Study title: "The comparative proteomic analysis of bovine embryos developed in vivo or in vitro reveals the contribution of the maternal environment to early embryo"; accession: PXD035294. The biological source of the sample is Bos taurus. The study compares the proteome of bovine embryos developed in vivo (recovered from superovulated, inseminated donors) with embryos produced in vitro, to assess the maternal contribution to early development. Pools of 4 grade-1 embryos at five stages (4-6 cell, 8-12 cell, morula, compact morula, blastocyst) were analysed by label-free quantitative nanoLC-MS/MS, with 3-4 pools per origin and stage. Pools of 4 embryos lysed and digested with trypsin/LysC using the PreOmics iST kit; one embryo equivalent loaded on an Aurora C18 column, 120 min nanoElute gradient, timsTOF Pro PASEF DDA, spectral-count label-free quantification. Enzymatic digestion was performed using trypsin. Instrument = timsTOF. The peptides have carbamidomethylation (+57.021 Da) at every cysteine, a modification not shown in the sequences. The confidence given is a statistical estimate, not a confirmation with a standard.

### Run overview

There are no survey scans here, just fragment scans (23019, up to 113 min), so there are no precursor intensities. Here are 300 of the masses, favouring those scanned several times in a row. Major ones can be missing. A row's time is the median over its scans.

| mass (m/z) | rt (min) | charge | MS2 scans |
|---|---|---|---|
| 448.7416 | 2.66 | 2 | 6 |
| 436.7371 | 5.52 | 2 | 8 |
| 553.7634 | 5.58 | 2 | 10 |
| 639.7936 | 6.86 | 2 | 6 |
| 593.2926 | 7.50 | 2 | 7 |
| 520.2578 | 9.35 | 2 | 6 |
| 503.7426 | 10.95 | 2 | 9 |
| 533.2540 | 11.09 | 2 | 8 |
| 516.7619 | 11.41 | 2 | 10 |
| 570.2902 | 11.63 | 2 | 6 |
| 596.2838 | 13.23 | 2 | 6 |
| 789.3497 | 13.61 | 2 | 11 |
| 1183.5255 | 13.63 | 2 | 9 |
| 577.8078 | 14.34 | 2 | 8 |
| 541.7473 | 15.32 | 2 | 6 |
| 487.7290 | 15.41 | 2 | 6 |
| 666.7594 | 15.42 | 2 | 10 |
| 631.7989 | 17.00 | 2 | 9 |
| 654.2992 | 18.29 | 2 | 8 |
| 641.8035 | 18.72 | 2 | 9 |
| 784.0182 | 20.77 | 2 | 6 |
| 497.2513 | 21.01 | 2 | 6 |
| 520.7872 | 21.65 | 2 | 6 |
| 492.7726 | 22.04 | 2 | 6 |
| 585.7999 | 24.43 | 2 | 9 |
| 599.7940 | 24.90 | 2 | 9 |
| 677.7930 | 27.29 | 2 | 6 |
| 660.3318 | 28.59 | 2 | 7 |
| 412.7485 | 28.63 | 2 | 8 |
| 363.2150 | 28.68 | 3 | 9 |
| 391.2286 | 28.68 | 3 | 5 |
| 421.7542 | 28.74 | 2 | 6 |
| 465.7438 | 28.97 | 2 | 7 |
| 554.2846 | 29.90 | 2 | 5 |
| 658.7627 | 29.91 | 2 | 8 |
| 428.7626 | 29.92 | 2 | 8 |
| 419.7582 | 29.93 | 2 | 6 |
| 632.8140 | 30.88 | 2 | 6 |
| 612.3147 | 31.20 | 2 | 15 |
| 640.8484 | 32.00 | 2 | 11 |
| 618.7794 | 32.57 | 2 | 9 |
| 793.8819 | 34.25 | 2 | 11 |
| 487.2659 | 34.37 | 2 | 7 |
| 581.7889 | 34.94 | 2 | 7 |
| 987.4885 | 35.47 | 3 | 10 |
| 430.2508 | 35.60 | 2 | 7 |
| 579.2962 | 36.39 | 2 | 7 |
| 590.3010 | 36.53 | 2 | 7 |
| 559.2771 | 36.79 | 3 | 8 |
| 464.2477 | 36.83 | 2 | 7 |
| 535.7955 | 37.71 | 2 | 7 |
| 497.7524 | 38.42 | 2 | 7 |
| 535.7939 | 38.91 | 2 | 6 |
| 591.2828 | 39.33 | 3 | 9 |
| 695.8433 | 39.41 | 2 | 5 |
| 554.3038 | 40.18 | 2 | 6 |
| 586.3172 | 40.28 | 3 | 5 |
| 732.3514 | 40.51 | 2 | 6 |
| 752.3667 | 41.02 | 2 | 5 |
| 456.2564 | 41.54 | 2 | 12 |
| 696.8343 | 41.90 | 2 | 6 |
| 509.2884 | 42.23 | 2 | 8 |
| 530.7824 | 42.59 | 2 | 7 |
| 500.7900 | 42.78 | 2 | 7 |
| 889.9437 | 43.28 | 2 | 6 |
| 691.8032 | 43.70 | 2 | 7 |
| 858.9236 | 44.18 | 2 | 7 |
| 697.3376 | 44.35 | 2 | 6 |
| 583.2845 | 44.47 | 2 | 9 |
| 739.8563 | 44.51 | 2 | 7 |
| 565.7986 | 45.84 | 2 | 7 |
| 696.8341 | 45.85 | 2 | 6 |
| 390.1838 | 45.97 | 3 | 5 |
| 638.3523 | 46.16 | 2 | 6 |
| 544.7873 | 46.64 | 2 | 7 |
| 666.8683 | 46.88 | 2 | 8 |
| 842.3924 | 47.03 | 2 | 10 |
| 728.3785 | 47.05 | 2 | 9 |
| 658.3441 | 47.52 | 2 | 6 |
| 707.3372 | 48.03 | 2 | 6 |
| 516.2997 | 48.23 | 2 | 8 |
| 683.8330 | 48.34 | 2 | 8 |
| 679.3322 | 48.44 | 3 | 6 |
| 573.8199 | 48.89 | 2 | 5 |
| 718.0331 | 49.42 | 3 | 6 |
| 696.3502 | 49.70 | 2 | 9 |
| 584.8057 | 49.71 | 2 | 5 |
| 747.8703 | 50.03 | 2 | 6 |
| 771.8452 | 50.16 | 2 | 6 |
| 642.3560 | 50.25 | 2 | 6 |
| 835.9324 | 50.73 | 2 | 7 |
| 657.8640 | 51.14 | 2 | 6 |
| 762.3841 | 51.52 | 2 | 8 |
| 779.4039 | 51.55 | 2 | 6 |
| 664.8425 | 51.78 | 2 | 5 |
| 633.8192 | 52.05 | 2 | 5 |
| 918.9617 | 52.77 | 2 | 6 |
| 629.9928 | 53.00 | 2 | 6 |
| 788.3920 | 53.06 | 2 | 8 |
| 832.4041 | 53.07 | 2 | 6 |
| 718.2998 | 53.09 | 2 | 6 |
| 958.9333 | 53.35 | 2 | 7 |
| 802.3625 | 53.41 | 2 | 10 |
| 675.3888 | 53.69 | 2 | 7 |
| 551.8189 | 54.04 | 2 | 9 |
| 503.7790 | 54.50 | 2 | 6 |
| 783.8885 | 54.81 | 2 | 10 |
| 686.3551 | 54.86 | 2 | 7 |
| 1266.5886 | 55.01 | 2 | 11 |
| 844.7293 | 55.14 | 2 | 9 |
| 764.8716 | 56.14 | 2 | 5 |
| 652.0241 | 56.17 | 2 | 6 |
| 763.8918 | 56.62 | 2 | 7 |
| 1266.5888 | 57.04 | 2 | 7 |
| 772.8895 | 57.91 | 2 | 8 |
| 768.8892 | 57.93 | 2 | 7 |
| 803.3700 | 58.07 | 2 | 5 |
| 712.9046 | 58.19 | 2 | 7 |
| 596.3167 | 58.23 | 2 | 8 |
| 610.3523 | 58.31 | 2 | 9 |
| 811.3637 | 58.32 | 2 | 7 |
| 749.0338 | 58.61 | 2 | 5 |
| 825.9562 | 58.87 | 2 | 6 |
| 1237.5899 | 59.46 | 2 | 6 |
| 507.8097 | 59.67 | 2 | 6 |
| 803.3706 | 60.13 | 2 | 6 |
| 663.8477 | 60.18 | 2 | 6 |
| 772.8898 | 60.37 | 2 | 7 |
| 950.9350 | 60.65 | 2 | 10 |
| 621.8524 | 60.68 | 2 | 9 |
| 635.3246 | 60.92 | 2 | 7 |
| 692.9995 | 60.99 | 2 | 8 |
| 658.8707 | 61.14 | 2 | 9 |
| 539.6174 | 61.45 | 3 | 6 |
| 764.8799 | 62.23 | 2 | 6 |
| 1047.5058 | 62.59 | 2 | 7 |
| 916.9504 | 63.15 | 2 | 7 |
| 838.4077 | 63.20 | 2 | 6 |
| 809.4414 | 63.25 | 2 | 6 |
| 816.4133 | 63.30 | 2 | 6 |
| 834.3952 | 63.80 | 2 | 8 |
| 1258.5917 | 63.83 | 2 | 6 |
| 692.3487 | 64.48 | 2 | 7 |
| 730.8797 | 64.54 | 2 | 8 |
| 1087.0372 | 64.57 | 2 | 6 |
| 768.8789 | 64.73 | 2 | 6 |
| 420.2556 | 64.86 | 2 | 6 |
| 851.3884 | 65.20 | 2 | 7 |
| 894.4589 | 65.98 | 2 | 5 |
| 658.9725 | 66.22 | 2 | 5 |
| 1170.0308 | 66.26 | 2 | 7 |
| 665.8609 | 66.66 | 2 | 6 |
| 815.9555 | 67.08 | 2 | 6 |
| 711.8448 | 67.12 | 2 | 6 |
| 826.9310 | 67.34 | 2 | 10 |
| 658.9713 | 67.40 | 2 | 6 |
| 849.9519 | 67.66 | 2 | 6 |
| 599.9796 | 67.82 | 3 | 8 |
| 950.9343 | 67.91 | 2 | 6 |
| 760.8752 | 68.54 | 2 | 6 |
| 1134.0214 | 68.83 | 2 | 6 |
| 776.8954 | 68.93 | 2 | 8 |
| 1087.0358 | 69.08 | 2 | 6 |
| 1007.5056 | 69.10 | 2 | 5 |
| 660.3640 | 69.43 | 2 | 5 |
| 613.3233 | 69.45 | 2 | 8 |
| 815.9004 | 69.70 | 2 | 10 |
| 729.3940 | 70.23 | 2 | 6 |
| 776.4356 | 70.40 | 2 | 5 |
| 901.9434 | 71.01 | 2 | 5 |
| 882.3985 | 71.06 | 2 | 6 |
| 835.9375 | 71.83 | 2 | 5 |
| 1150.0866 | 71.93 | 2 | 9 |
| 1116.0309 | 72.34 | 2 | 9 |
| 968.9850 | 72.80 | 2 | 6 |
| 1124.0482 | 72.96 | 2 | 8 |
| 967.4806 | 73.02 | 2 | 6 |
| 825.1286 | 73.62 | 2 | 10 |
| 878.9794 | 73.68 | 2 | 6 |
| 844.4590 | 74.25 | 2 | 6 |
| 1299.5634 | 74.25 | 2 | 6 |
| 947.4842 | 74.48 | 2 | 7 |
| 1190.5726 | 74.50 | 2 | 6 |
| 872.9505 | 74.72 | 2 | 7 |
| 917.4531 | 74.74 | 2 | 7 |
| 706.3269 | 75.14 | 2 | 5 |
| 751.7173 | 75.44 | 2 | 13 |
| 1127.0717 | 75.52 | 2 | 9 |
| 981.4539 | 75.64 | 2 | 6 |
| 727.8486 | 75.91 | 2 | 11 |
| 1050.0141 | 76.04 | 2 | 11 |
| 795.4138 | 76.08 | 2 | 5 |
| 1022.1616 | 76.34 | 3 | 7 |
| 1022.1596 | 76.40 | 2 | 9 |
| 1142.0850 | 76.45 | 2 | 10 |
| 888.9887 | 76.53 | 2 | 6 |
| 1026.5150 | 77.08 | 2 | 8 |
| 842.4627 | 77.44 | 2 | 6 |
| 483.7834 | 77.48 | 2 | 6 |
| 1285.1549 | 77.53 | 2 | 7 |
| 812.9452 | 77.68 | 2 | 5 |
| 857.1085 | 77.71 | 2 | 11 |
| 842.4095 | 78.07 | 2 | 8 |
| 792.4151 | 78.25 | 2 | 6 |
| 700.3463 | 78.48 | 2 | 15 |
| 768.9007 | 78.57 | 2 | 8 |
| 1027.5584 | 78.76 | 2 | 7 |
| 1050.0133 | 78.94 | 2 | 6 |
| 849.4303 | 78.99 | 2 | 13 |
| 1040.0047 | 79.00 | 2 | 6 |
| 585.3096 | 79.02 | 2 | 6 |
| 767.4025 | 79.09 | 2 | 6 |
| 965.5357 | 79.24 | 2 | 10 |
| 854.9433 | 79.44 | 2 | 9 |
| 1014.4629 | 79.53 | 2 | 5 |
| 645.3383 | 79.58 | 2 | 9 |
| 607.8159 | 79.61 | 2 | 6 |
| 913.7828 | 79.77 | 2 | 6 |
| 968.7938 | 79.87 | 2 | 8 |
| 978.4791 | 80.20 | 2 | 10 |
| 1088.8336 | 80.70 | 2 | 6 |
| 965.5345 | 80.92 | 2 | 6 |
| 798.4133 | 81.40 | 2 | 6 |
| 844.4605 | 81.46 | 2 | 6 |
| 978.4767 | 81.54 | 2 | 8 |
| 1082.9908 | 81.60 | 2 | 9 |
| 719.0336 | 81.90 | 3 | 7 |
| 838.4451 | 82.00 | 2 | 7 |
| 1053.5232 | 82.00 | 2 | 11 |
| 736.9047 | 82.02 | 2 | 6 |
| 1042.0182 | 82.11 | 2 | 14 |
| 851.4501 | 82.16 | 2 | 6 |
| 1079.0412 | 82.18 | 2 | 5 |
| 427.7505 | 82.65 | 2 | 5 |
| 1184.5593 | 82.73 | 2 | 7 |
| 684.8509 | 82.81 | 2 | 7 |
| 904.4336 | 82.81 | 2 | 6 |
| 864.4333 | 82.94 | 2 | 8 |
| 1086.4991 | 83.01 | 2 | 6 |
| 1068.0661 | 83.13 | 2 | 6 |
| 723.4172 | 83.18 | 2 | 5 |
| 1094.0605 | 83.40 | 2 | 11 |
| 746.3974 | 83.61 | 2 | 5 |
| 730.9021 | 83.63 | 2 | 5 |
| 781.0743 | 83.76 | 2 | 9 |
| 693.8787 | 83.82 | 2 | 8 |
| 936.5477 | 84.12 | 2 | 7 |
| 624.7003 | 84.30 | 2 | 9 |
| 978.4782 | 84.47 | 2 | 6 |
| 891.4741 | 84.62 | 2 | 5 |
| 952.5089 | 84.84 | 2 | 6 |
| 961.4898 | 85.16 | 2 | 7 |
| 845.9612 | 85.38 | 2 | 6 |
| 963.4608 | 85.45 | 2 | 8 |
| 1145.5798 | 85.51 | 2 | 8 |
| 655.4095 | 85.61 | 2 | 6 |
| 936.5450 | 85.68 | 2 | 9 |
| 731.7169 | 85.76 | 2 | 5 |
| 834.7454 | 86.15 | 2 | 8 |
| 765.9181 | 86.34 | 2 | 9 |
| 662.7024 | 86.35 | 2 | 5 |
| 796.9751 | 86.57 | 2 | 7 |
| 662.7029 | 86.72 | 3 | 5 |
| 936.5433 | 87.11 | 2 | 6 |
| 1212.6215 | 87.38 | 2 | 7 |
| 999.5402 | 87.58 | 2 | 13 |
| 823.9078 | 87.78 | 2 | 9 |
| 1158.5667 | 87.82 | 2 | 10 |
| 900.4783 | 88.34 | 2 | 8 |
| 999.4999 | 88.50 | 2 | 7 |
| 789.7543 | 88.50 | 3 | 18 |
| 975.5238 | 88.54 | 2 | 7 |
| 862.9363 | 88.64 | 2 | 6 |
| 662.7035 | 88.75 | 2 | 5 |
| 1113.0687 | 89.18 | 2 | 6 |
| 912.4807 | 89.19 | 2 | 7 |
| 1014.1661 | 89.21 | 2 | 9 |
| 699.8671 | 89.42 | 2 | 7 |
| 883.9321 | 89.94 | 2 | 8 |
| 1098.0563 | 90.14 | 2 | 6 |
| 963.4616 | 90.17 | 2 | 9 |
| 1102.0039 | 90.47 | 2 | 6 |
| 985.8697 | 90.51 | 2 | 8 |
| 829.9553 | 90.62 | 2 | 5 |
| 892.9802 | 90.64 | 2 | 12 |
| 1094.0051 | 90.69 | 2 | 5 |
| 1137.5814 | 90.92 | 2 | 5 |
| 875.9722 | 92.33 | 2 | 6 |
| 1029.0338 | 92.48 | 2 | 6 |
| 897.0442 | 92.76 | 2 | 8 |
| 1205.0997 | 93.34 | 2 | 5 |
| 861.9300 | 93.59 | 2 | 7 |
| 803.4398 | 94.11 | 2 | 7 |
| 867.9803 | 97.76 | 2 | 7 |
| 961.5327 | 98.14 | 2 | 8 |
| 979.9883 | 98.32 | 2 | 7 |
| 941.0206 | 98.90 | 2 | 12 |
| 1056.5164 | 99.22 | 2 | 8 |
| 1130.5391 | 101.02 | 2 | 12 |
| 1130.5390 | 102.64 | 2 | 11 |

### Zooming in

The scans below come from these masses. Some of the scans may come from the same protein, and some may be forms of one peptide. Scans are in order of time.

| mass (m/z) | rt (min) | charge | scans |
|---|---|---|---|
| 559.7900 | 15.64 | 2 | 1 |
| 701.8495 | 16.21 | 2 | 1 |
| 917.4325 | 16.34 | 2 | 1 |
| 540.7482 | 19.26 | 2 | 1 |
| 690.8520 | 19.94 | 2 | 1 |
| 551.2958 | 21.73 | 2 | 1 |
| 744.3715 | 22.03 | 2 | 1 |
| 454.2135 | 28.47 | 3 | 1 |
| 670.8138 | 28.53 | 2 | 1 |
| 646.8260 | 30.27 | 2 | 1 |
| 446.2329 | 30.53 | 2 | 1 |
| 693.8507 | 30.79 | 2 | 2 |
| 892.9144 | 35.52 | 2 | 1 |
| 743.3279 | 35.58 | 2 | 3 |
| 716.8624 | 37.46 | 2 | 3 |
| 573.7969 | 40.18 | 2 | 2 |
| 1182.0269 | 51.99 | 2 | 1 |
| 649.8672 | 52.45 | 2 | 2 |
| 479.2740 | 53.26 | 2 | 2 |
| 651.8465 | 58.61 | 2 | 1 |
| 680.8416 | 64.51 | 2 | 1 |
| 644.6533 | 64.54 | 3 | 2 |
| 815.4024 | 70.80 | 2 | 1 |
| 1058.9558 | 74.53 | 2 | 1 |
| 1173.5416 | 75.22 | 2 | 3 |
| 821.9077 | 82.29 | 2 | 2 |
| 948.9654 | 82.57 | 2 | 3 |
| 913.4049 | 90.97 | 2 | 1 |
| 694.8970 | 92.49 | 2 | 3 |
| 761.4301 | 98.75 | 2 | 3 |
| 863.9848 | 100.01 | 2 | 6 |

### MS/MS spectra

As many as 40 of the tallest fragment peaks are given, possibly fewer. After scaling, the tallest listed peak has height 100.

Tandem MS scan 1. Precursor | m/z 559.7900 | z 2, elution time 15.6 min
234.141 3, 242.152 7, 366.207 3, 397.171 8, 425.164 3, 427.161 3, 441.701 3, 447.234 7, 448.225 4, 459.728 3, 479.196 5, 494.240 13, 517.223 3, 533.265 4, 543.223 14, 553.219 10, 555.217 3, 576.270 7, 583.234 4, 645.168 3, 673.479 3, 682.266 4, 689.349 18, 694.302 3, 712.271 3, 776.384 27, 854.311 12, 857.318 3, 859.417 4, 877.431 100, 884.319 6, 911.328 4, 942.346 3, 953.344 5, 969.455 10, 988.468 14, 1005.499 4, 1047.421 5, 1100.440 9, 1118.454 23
Likeliest peptide: LQTSLENGTR 0.99
Fragment assignments:
877.431	y(8)
776.384	y(7)
689.349	y(6)
988.468	y(9)-NH3
494.240	y(9)-H2O^2+
576.270	y(5)
242.152	b(2)
447.234	y(4)
859.417	y(8)-H2O
1005.499	y(9)

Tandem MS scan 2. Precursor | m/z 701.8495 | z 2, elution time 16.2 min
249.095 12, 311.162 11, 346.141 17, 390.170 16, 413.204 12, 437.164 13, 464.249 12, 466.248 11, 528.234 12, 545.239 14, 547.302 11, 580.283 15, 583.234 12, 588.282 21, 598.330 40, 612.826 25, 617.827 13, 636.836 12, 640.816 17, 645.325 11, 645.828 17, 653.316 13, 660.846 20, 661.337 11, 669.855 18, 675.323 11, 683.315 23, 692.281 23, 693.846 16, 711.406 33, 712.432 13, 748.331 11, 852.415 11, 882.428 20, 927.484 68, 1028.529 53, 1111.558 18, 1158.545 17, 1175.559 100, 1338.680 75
Likeliest peptide: NLM[Oxidation]TSEIHNTVK 0.90
Fragment assignments:
1175.559	y(10)
927.484	y(8)
1028.529	y(9)
598.330	y(5)
711.406	y(6)
692.281	b(6)
588.282	y(10)^2+
1111.558	y(10)-CH4SO
1158.545	y(10)-NH3
545.239	b(5)-H2O
464.249	y(8)^2+

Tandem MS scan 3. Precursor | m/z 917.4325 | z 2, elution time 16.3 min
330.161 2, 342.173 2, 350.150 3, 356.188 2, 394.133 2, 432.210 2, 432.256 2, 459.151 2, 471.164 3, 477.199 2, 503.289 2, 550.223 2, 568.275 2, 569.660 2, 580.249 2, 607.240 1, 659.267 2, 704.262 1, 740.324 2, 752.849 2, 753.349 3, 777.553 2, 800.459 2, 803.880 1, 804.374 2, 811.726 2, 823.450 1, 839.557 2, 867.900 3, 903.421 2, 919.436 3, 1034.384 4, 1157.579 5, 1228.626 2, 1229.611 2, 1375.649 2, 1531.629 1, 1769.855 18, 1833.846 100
Likeliest peptide: VETEM[Oxidation]AGGNEPLSAERK 0.90
Fragment assignments:
1833.846	precursor
1157.579	y(11)
1034.384	b(10)
753.349	y(14)^2+ isotope
867.900	y(16)^2+
752.849	y(14)^2+
503.289	y(4)
330.161	b(3)
432.256	y(3)
1228.626	y(12)
1375.649	y(13)
659.267	b(6)-H2O
800.459	y(7)
1531.629	b(15)

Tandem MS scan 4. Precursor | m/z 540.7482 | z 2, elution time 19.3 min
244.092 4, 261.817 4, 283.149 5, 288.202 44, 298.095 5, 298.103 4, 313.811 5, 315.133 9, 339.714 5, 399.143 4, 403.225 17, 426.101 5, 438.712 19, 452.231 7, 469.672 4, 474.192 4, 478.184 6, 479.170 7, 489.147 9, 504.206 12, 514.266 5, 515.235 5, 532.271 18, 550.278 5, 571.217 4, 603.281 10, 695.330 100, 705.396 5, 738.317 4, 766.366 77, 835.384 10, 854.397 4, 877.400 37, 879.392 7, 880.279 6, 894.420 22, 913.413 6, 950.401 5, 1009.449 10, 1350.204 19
Likeliest peptide: ADQAYEDIR 0.99
Fragment assignments:
695.330	y(5)
766.366	y(6)
288.202	y(2)
877.400	y(7)-NH3
894.420	y(7)
438.712	y(7)-H2O^2+
532.271	y(4)
403.225	y(3)
1009.449	y(8)
315.133	b(3)
479.170	int. AYED
514.266	y(4)-H2O
515.235	y(4)-NH3
244.092	int. DQ
298.103	b(3)-NH3

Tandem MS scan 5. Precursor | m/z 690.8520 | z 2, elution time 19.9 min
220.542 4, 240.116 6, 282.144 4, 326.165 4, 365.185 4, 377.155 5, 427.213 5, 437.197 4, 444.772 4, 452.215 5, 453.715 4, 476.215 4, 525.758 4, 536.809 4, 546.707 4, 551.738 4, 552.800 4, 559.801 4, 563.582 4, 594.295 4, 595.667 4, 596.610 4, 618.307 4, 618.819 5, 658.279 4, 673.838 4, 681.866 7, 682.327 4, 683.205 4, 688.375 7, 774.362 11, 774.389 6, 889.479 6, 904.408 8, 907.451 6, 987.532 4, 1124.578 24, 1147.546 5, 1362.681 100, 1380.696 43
Likeliest peptide: QQHVEAVELEAK 0.90
Fragment assignments:
1124.578	y(10)
904.408	b(8)-NH3
681.866	precursor-H2O^2+
688.375	y(6)
774.389	b(7)-H2O
377.155	b(3)-NH3
452.215	b(8)-H2O^2+
618.307	y(11)-NH3^2+
987.532	y(9)

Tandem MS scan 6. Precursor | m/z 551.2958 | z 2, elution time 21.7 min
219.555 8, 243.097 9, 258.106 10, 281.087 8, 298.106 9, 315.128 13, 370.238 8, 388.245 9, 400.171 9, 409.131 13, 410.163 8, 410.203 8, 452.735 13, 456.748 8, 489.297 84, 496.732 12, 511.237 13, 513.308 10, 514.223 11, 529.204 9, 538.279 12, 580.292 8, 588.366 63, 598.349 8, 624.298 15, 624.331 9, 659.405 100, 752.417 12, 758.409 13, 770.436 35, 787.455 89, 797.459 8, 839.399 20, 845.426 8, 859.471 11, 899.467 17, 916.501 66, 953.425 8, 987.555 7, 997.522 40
Likeliest peptide: NAEQAVTQLK 0.99
Fragment assignments:
659.405	y(6)
787.455	y(7)
489.297	y(4)
916.501	y(8)
588.366	y(5)
770.436	y(7)-NH3
899.467	y(8)-NH3
315.128	b(3)
514.223	b(5)
258.106	int. EQ
298.106	b(3)-NH3
388.245	y(3)
987.555	y(9)

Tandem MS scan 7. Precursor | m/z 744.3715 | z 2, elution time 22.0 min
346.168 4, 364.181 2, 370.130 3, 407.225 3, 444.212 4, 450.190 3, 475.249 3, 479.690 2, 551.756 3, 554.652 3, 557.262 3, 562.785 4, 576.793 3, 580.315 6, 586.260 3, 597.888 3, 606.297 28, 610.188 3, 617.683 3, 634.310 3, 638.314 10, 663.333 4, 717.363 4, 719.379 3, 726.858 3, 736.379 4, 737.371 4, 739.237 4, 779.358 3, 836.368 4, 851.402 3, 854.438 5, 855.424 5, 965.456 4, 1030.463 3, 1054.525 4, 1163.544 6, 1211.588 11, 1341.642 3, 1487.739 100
Likeliest peptide: YISAAQHLEEAQK 0.90
Fragment assignments:
1487.739	precursor
606.297	y(11)^2+
1211.588	y(11)
854.438	y(7)
965.456	y(8)-NH3
346.168	b(3)-H2O
717.363	y(6)
562.785	y(10)^2+
475.249	y(4)
634.310	b(6)
1341.642	b(12)
364.181	b(3)

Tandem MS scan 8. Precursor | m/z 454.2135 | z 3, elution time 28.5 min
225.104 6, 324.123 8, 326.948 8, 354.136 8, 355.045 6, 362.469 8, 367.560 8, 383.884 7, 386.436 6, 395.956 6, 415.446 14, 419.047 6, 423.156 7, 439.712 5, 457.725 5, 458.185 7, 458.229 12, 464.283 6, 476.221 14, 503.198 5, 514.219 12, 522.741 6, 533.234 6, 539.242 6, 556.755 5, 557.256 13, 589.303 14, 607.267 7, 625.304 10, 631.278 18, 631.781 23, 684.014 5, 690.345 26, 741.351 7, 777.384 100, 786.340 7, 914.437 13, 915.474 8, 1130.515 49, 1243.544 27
Likeliest peptide: VMSEHSTLWDR 0.99
Fragment assignments:
777.384	y(6)
1130.515	y(9)
1243.544	y(10)-H2O
690.345	y(5)
631.781	y(10)^2+ isotope
631.278	y(10)^2+
589.303	y(4)
476.221	y(3)
914.437	y(7)
557.256	y(9)-NH3^2+
354.136	int. SEH
556.755	y(9)-H2O^2+
457.725	y(7)^2+

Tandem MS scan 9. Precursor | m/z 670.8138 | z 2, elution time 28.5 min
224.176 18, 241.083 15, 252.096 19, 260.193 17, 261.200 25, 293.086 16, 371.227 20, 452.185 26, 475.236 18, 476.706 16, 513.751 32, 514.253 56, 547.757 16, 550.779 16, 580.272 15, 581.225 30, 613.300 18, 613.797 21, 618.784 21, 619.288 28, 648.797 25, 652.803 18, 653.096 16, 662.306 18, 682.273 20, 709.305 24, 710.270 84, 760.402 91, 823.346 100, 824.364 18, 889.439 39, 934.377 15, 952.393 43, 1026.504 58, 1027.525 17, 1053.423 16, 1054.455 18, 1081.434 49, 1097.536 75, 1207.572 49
Likeliest peptide: DQAHEELEELK 0.99
Fragment assignments:
823.346	b(7)
760.402	y(6)
710.270	b(6)
1097.536	y(9)
1026.504	y(8)
1207.572	y(10)-H2O
1081.434	b(9)
952.393	b(8)
889.439	y(7)
513.751	y(8)^2+
581.225	b(5)
452.185	b(4)
613.797	y(10)^2+ isotope
682.273	a(6)
371.227	y(3)-H2O
613.300	y(10)^2+
662.306	precursor-NH3^2+
260.193	y(2)
476.706	b(8)^2+
934.377	b(8)-H2O

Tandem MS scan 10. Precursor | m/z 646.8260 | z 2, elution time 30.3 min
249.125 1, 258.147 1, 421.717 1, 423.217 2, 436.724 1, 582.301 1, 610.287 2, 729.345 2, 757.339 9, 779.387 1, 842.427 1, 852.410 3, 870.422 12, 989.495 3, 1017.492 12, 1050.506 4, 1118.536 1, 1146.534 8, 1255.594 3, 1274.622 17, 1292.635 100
Likeliest peptide: ELDRNELFEK 0.99
Fragment assignments:
1292.635	precursor
870.422	b(7)
1017.492	b(8)
757.339	b(6)
1146.534	b(9)
1050.506	y(8)
852.410	b(7)-H2O
989.495	a(8)
423.217	y(3)
729.345	a(6)
610.287	b(5)-H2O
842.427	a(7)
779.387	y(6)
582.301	y(9)^2+
1118.536	a(9)

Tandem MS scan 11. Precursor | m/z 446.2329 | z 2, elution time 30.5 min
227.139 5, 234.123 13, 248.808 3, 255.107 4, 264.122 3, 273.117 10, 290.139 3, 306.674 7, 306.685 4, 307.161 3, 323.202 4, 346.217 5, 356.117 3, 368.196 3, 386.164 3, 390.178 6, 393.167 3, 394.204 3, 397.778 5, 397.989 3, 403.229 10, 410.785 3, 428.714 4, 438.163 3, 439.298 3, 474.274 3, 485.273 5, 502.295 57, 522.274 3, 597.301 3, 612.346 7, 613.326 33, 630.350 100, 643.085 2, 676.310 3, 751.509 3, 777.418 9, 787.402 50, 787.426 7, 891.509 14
Likeliest peptide: NFQVLDR 0.99
Fragment assignments:
630.350	y(5)
502.295	y(4)
613.326	y(5)-NH3
234.123	a(2)
273.117	y(2)-NH3
403.229	y(3)
777.418	y(6)
612.346	y(5)-H2O
306.674	y(5)-H2O^2+
390.178	b(3)
485.273	y(4)-NH3
307.161	y(5)-NH3^2+
290.139	y(2)

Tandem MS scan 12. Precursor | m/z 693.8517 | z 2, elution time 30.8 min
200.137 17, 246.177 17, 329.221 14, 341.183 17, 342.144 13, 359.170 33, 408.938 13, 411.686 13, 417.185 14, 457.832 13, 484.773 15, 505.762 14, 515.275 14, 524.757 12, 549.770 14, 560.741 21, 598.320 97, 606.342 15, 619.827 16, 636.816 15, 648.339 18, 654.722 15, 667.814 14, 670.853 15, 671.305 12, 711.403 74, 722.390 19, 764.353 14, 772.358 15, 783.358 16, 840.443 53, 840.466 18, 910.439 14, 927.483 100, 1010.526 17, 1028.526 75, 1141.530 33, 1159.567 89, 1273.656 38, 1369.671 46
Against scan 2, this peptide measures about 16.00 Da lighter. The peaks in common include scan 2's y(5), y(6), y(8) and y(9). Moved by the same mass: that scan's y(10) to 1159.567.
Likeliest peptide: NLMTSEIHNTVK 0.99
Fragment assignments:
927.483	y(8)
598.320	y(5)
1159.567	y(10)
1028.526	y(9)
711.403	y(6)
1141.530	b(10)
359.170	b(3)
840.466	y(7)
200.137	a(2)
246.177	y(2)
1010.526	y(9)-H2O
636.816	y(11)^2+
772.358	b(7)-NH3
910.439	y(8)-NH3
329.221	y(3)-H2O
505.762	y(9)-H2O^2+
342.144	b(3)-NH3

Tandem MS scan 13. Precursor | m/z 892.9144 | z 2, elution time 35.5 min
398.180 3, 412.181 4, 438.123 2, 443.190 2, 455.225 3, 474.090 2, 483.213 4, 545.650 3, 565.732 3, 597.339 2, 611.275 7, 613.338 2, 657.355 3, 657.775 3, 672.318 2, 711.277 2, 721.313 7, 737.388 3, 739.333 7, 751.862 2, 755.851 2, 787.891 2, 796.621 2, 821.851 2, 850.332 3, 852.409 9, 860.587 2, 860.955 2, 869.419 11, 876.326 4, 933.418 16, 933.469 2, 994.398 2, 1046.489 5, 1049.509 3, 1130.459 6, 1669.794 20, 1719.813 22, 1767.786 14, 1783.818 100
Likeliest peptide: DPAQAQQLPM[Oxidation]DYVHR 0.90
Fragment assignments:
1669.794	y(14)
933.418	y(7)
869.419	y(7)-CH4SO
852.409	b(8)
611.275	b(6)
739.333	b(7)
721.313	b(7)-H2O
1046.489	y(8)
483.213	b(5)
412.181	b(4)
672.318	y(5)-NH3

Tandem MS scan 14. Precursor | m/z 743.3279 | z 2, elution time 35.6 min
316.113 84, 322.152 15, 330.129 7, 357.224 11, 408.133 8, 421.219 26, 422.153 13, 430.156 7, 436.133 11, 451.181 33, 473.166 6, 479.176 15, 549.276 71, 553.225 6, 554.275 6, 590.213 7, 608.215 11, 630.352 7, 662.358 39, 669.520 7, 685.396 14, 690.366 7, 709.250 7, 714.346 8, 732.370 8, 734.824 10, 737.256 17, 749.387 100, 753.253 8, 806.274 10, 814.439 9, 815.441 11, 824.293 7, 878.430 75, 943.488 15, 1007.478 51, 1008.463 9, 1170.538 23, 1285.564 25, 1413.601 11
Likeliest peptide: AEDYEESLQVM[Oxidation]R 0.99
Fragment assignments:
749.387	y(6)
316.113	b(3)
878.430	y(7)
549.276	y(4)
1007.478	y(8)
662.358	y(5)
451.181	a(4)
421.219	y(3)
1285.564	y(10)
1170.538	y(9)
737.256	b(6)
322.152	y(2)
479.176	b(4)
685.396	y(6)-CH4SO
422.153	int. YEE
608.215	b(5)
357.224	y(3)-CH4SO
806.274	b(7)-H2O
814.439	y(7)-CH4SO
732.370	y(6)-NH3
824.293	b(7)
590.213	b(5)-H2O

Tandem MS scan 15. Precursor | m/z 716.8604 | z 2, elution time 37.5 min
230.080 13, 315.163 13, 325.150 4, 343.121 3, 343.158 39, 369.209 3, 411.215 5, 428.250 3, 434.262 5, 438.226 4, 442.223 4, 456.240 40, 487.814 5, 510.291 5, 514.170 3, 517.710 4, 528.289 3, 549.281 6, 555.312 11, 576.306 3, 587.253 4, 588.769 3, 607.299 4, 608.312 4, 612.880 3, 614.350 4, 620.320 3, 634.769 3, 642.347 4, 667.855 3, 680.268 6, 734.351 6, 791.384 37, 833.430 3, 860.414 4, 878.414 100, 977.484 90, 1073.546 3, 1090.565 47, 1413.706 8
Likeliest peptide: DNILVSGNADSTVK 0.99
Fragment assignments:
878.414	y(9)
977.484	y(10)
1090.565	y(11)
456.240	b(4)
343.158	b(3)
791.384	y(8)
315.163	a(3)
230.080	b(2)
555.312	b(5)
734.351	y(7)
549.281	y(5)
434.262	y(4)
614.350	a(6)
325.150	b(3)-H2O
860.414	y(9)-H2O
438.226	b(4)-H2O
642.347	b(6)
428.250	a(4)
1073.546	y(11)-NH3
620.320	y(6)

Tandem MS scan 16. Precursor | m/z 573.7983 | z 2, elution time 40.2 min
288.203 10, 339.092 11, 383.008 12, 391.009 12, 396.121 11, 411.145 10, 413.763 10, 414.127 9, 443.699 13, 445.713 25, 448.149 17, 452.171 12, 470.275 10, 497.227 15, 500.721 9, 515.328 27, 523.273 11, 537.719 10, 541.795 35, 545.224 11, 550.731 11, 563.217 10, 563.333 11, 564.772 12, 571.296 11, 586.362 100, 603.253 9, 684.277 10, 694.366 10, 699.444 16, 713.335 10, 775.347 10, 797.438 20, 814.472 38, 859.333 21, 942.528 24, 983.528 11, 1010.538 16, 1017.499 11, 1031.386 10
Likeliest peptide: M[Oxidation]GQDLAQVLR 0.99
Fragment assignments:
586.362	y(5)
814.472	y(7)
541.795	precursor-CH4SO^2+
515.328	y(4)
942.528	y(8)
797.438	y(7)-NH3
448.149	b(4)
699.444	y(6)
288.203	y(2)

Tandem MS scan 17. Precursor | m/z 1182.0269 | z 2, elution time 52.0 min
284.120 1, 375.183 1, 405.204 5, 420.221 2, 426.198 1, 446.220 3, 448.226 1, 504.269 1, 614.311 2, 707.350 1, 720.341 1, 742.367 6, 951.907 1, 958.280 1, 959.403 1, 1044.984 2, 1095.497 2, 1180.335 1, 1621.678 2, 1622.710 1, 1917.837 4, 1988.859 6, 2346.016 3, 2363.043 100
Likeliest peptide: SSTVAPAQPDGTESEWTDVETR 0.90
Fragment assignments:
2363.043	precursor
742.367	b(8)
1988.859	y(18)
405.204	y(3)
1917.837	y(17)
446.220	b(5)
1095.497	b(12)-NH3
1621.678	y(14)
614.311	b(7)
720.341	y(6)
504.269	y(4)
959.403	y(17)^2+
375.183	b(4)

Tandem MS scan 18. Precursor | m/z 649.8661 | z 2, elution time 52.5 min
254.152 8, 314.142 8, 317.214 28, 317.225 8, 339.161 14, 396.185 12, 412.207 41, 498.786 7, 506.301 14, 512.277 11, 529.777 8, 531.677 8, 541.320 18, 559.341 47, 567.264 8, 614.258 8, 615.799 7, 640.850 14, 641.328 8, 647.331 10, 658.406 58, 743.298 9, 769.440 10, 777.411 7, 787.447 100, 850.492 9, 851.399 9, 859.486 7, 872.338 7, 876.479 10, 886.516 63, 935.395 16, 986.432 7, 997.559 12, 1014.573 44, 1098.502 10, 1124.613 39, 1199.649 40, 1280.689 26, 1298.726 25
Likeliest peptide: VGQQVEVELLGK 0.99
Fragment assignments:
787.447	y(7)
886.516	y(8)
658.406	y(6)
559.341	y(5)
1014.573	y(9)
1199.649	y(11)
1124.613	y(10)-H2O
317.214	y(3)
396.185	b(4)-NH3
512.277	b(5)
769.440	y(7)-H2O
314.142	int. GQQ
498.786	y(9)-H2O^2+

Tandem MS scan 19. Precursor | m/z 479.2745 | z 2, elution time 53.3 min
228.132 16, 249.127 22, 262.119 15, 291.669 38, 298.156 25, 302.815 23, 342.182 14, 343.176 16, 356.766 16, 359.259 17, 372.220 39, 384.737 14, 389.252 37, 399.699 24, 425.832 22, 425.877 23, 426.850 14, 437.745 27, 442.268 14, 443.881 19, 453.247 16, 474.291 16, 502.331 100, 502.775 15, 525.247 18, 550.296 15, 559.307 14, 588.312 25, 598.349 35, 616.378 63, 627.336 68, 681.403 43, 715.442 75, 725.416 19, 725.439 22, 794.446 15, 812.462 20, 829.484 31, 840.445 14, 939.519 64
Likeliest peptide: no confident match

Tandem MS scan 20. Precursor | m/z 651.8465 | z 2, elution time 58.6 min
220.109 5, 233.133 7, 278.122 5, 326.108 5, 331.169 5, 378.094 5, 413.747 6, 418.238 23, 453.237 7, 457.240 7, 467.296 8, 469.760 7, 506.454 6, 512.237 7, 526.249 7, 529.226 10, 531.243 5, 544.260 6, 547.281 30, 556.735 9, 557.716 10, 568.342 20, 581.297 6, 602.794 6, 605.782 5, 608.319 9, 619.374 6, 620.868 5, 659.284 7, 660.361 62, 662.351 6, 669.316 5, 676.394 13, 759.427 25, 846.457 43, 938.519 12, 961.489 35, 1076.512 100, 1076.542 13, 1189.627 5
Likeliest peptide: ILDDSVLEGVSR 0.99
Fragment assignments:
1076.512	y(10)
660.361	y(6)
846.457	y(8)
961.489	y(9)
547.281	y(5)
759.427	y(7)
418.238	y(4)
526.249	b(5)-H2O
544.260	b(5)

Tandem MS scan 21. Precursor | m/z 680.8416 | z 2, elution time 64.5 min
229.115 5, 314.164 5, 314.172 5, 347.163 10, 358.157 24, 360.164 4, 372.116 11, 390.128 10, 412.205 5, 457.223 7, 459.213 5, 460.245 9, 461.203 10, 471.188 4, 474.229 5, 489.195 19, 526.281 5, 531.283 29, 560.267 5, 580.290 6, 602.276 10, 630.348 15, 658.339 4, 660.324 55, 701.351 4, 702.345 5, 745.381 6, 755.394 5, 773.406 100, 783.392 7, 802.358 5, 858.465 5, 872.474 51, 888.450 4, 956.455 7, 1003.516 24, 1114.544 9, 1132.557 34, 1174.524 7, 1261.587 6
Likeliest peptide: VEEMVLEAIGDR 0.99
Fragment assignments:
773.406	y(7)
660.324	y(6)
872.474	y(8)
1132.557	y(10)
531.283	y(5)
1003.516	y(9)
358.157	b(3)
489.195	b(4)
372.116	int. EEM-H2O
461.203	a(4)
390.128	int. EEM
347.163	y(3)
460.245	y(4)
1114.544	y(10)-H2O
1261.587	y(11)
229.115	b(2)
755.394	y(7)-H2O
701.351	b(6)
471.188	b(4)-H2O

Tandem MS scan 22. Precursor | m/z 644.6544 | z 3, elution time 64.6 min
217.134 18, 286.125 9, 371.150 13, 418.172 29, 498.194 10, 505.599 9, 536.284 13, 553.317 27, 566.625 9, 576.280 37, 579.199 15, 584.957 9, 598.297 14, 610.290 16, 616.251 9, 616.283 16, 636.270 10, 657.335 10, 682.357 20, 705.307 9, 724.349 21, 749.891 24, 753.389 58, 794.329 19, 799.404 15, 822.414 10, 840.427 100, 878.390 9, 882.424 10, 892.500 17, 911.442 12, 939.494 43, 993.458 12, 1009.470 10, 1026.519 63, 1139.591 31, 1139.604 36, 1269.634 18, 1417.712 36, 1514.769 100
Likeliest peptide: NGVM[Oxidation]PFMLSVSAEHLQR 0.99
Fragment assignments:
1514.769	y(13)
840.427	y(7)
1026.519	y(9)
753.389	y(6)
939.494	y(8)
576.280	int. PFMLS
1139.604	y(10)
1417.712	y(12)
418.172	b(4)
553.317	y(4)
682.357	y(5)
598.297	b(6)-CH4SO
536.284	y(4)-NH3
993.458	b(9)
822.414	y(7)-H2O
498.194	b(5)-NH3

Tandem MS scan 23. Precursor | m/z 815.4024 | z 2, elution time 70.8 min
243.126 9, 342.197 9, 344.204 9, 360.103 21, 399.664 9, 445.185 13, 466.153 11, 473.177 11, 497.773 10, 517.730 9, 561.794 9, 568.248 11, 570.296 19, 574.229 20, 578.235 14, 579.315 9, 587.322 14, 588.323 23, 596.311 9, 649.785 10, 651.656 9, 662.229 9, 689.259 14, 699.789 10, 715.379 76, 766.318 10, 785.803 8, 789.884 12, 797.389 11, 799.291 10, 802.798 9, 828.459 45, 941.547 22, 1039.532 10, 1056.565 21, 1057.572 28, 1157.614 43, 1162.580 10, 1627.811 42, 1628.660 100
Likeliest peptide: EDDLTDLLQNQAVR 0.99
Fragment assignments:
715.379	y(6)
828.459	y(7)
1157.614	y(10)
1057.572	y(9) isotope
941.547	y(8)
1056.565	y(9)
360.103	b(3)
574.229	b(5)
570.296	y(5)-NH3
587.322	y(5)
689.259	b(6)
473.177	b(4)
1039.532	y(9)-NH3
579.315	y(10)^2+

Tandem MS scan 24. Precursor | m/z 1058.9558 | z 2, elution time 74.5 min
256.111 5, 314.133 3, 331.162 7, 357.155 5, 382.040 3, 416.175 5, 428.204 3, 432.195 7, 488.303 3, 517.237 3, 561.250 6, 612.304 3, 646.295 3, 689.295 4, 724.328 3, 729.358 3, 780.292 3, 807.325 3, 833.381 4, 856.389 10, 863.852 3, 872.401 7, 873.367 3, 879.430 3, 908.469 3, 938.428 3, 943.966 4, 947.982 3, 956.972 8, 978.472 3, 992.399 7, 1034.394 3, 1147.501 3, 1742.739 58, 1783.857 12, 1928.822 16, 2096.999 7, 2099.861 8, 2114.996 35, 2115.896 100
Likeliest peptide: TSWPGNNVDFFYQEPCR 0.90
Fragment assignments:
1742.739	y(14)
1928.822	y(15)
856.389	b(8)
432.195	y(3)
561.250	y(4)
357.155	b(3)-H2O
689.295	y(5)

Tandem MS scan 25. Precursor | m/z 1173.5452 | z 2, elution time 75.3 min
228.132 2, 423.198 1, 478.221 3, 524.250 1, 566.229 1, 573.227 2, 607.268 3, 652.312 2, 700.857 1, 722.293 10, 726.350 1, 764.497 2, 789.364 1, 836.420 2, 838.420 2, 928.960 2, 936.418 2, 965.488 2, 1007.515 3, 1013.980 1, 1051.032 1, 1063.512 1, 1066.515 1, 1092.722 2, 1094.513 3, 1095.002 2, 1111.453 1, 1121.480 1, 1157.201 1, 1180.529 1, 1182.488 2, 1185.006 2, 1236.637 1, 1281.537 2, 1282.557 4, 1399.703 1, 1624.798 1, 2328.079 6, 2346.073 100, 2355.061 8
Likeliest peptide: ASYGVEDPEYAVTQLAQTTM[Oxidation]R 0.99
Fragment assignments:
2346.073	precursor
722.293	b(7)
478.221	b(5)
607.268	b(6)
1094.513	y(19)^2+
836.420	y(7)
652.312	y(5)
1182.488	b(11)
1281.537	b(12)
1624.798	y(14)
1111.453	b(10)
423.198	y(3)
524.250	y(4)

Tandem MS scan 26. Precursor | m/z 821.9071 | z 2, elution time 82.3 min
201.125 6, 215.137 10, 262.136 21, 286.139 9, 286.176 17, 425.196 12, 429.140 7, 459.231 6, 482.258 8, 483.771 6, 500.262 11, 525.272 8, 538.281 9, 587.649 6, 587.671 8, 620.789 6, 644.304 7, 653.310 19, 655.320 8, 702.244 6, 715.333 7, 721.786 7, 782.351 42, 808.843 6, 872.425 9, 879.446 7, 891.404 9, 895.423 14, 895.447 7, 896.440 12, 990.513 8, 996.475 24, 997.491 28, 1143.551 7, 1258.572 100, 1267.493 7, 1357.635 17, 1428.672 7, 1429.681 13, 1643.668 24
Likeliest peptide: TIAVDFTLEDIYDK 0.99
Fragment assignments:
1258.572	y(10)
782.351	y(6)
996.475	y(8)
262.136	y(2)
653.310	y(5)
1357.635	y(11)
286.176	b(3)
425.196	y(3)
500.262	b(5)
215.137	b(2)
286.139	int. AVD
538.281	y(4)
990.513	b(9)
482.258	b(5)-H2O
1143.551	y(9)
895.447	y(7)
1428.672	y(12)
620.789	y(10)-H2O^2+

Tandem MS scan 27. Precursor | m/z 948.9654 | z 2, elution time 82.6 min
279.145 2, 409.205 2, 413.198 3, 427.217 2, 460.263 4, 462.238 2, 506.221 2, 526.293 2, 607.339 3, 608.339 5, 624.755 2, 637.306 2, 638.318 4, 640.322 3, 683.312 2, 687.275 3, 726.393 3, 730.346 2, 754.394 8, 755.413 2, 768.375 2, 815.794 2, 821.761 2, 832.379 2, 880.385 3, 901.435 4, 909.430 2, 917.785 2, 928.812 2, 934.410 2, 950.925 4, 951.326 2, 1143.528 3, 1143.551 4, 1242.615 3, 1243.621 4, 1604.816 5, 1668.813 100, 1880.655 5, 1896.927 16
Likeliest peptide: DIPISEVNQM[Oxidation]FFLEAK 0.90
Fragment assignments:
1668.813	y(14)
1896.927	precursor
754.394	b(7)
1604.816	y(14)-CH4SO
1243.621	y(10) isotope
1143.551	y(9)
901.435	y(7)
1143.528	b(10)
607.339	y(5)
1242.615	y(10)
526.293	b(5)
637.306	b(6)-H2O
427.217	int. PISE

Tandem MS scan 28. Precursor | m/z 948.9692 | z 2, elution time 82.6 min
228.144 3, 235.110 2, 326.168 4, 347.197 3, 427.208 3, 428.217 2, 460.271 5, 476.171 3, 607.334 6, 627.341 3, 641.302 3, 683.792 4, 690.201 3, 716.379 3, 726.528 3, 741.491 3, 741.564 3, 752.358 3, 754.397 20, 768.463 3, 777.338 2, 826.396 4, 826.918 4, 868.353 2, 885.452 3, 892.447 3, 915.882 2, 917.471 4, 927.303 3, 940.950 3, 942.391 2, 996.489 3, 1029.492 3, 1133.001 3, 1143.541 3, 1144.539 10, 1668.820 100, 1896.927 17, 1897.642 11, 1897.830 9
The same precursor as scan 27 and at about the same time. Shared peaks include scan 27's b(7), b(10), y(5) and y(14).
Likeliest peptide: DIPISEVNQM[Oxidation]FFLEAK 0.99
Fragment assignments:
1668.820	y(14)
754.397	b(7)
1896.927	precursor
607.334	y(5)
460.271	y(4)
326.168	b(3)
826.396	y(14)-NH3^2+
1029.492	y(8)
996.489	b(9)
347.197	y(3)
1143.541	b(10)

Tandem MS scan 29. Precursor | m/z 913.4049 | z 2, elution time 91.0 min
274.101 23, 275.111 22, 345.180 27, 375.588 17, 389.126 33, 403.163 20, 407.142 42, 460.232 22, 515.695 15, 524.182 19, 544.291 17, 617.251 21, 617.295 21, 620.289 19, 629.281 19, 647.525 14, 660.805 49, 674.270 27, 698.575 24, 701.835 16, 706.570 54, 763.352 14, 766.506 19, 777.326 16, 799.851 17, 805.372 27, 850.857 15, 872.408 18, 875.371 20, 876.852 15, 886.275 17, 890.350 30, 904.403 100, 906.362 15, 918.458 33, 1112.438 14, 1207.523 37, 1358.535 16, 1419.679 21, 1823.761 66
Likeliest peptide: ITSLENM[Oxidation]LCELVDGTD 0.90
Fragment assignments:
904.403	precursor-H2O^2+
407.142	y(4)
1207.523	b(10)
389.126	y(4)-H2O
918.458	b(8)
890.350	y(8)-H2O
805.372	b(7)
274.101	y(3)-H2O
1419.679	b(12)
403.163	int. LCE
544.291	b(5)

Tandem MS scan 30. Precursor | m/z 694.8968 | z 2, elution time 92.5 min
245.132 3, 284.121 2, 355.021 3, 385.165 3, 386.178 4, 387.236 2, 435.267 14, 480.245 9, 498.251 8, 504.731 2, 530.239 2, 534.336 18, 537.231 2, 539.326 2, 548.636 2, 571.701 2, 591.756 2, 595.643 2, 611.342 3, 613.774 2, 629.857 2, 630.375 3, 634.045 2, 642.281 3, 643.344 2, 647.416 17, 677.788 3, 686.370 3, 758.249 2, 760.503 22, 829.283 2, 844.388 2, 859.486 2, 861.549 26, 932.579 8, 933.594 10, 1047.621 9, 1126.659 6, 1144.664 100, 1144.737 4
Likeliest peptide: MLPDATIIVFLR 0.99
Fragment assignments:
1144.664	y(10)
861.549	y(7)
760.503	y(6)
534.336	y(4)
647.416	y(5)
435.267	y(3)
1047.621	y(9)
498.251	int. PDATI
932.579	y(8)
1126.659	y(10)-H2O
245.132	b(2)
284.121	int. PDA

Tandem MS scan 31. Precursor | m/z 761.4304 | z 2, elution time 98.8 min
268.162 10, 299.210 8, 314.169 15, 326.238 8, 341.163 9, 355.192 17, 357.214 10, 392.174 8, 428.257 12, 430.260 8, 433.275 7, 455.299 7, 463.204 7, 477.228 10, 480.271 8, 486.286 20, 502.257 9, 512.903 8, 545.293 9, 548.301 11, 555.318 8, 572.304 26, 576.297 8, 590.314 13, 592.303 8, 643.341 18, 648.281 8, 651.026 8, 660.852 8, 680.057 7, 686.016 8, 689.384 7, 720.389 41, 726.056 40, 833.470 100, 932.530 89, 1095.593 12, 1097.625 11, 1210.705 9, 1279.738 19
Likeliest peptide: ELALYVLSFLEPK 0.99
Fragment assignments:
833.470	y(7)
932.530	y(8)
720.389	y(6)
572.304	b(5)-H2O
486.286	y(4)
1279.738	y(11)
355.192	y(3)-H2O
314.169	b(3)
590.314	b(5)
1095.593	y(9)
548.301	y(9)^2+
477.228	int. SFLE
689.384	b(6)

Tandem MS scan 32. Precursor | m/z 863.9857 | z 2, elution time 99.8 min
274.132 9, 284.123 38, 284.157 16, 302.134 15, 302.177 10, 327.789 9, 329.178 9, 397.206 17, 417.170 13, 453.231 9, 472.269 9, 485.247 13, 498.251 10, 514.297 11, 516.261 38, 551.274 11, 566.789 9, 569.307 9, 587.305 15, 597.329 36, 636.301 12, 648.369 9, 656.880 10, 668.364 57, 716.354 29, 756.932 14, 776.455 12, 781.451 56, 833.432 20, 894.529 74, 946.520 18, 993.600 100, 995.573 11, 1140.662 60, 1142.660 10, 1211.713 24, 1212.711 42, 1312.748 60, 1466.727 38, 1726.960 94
Likeliest peptide: DVSLTAFVLIALHEAK 0.99
Fragment assignments:
993.600	y(9)
1726.960	precursor
894.529	y(8)
1140.662	y(10)
1312.748	y(12)
668.364	y(6)
781.451	y(7)
284.123	b(3)-H2O
516.261	b(5)
597.329	y(5)
716.354	b(7)-H2O
1211.713	y(11)
833.432	b(8)
946.520	b(9)
397.206	b(4)-H2O
302.134	b(3)
587.305	b(6)
756.932	y(14)^2+
656.880	y(12)^2+
498.251	b(5)-H2O
648.369	y(12)-NH3^2+
274.132	a(3)
329.178	y(3)-H2O

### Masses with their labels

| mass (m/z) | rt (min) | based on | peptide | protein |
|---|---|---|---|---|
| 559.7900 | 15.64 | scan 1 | LQTSLENGTR | FKBP8 |
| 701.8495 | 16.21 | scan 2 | NLM[Oxidation]TSEIHNTVK | ZW10 |
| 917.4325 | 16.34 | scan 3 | VETEM[Oxidation]AGGNEPLSAERK | PALM3 |
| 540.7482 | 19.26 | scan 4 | ADQAYEDIR | CORO6 |
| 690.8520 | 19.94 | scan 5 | QQHVEAVELEAK | KTN1 |
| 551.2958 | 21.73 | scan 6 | NAEQAVTQLK | KTN1 |
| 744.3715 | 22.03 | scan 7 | YISAAQHLEEAQK | ZW10 |
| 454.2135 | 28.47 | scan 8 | VMSEHSTLWDR | NLRP8 |
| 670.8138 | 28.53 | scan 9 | DQAHEELEELK | GOLGB1 |
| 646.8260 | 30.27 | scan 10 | ELDRNELFEK | OPA1 |
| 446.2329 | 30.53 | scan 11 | NFQVLDR | NLRP8 |
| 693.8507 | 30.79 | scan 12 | NLMTSEIHNTVK | ZW10 |
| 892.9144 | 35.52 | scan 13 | DPAQAQQLPM[Oxidation]DYVHR | FARSA |
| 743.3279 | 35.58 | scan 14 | AEDYEESLQVM[Oxidation]R | KIF23 |
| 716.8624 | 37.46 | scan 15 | DNILVSGNADSTVK | FBXW7 |
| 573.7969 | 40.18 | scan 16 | M[Oxidation]GQDLAQVLR | ITGB4 |
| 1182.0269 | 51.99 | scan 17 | SSTVAPAQPDGTESEWTDVETR | KIF23 |
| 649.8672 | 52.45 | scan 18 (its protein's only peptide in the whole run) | VGQQVEVELLGK | DMGDH (rests on one peptide) |
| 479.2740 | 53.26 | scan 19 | unknown | - |
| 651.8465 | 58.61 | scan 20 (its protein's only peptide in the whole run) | ILDDSVLEGVSR | ZDHHC6 (rests on one peptide) |
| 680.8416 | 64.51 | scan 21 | VEEMVLEAIGDR | PALM3 |
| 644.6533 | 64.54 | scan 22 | NGVM[Oxidation]PFMLSVSAEHLQR | NLRP8 |
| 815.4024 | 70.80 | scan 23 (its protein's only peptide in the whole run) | EDDLTDLLQNQAVR | FANCI (rests on one peptide) |
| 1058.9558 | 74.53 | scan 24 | TSWPGNNVDFFYQEPCR | NLRP8 |
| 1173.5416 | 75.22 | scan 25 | ASYGVEDPEYAVTQLAQTTM[Oxidation]R | STOML2 |
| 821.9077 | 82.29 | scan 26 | TIAVDFTLEDIYDK | HSD17B12 |
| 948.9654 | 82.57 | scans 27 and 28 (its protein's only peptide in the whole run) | DIPISEVNQM[Oxidation]FFLEAK | PIGP (rests on one peptide) |
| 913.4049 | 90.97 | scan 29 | ITSLENM[Oxidation]LCELVDGTD | CORO6 |
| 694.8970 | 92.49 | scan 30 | MLPDATIIVFLR | NLRP8 |
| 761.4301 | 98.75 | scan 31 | ELALYVLSFLEPK | FBXW7 |
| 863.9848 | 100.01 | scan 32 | DVSLTAFVLIALHEAK | C3 |

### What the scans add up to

- Scans 2, 7 and 12: 2 peptides of Centromere/kinetochore protein zw10 homolog (ZW10, A0AAF6DLP6). These scans cover residues 131-143 and 413-424 of its 785 residues.
- Scans 3 and 21: 2 peptides of Paralemmin 3 (PALM3, A0A3Q1LZW1). These scans cover residues 259-270 and 457-473 of its 762 residues.
- Scans 4 and 29: 2 peptides of Coronin (CORO6, A0A3Q1LG34). These scans cover residues 21-29 and 456-471 of its 471 residues.
- Scans 5 and 6: 2 peptides of Kinectin 1 (KTN1, A0AAA9SFW6). These scans cover residues 478-487 and 1062-1073 of its 1357 residues.
- Scans 8, 11, 22, 24 and 30: 5 peptides of NLR family pyrin domain containing 8 (NLRP8, E1BL33). These scans cover residues 40-56, 159-186, 326-337 and 531-537 of its 1061 residues.
- Scans 14 and 17: 2 peptides of Kinesin-like protein (KIF23, A5D7N6). These scans cover residues 417-428 and 903-924 of its 952 residues.
- Scans 15 and 31: 2 peptides of F-box/WD repeat-containing protein 7 (FBXW7, F1MNN4). These scans cover residues 286-298 and 590-603 of its 706 residues.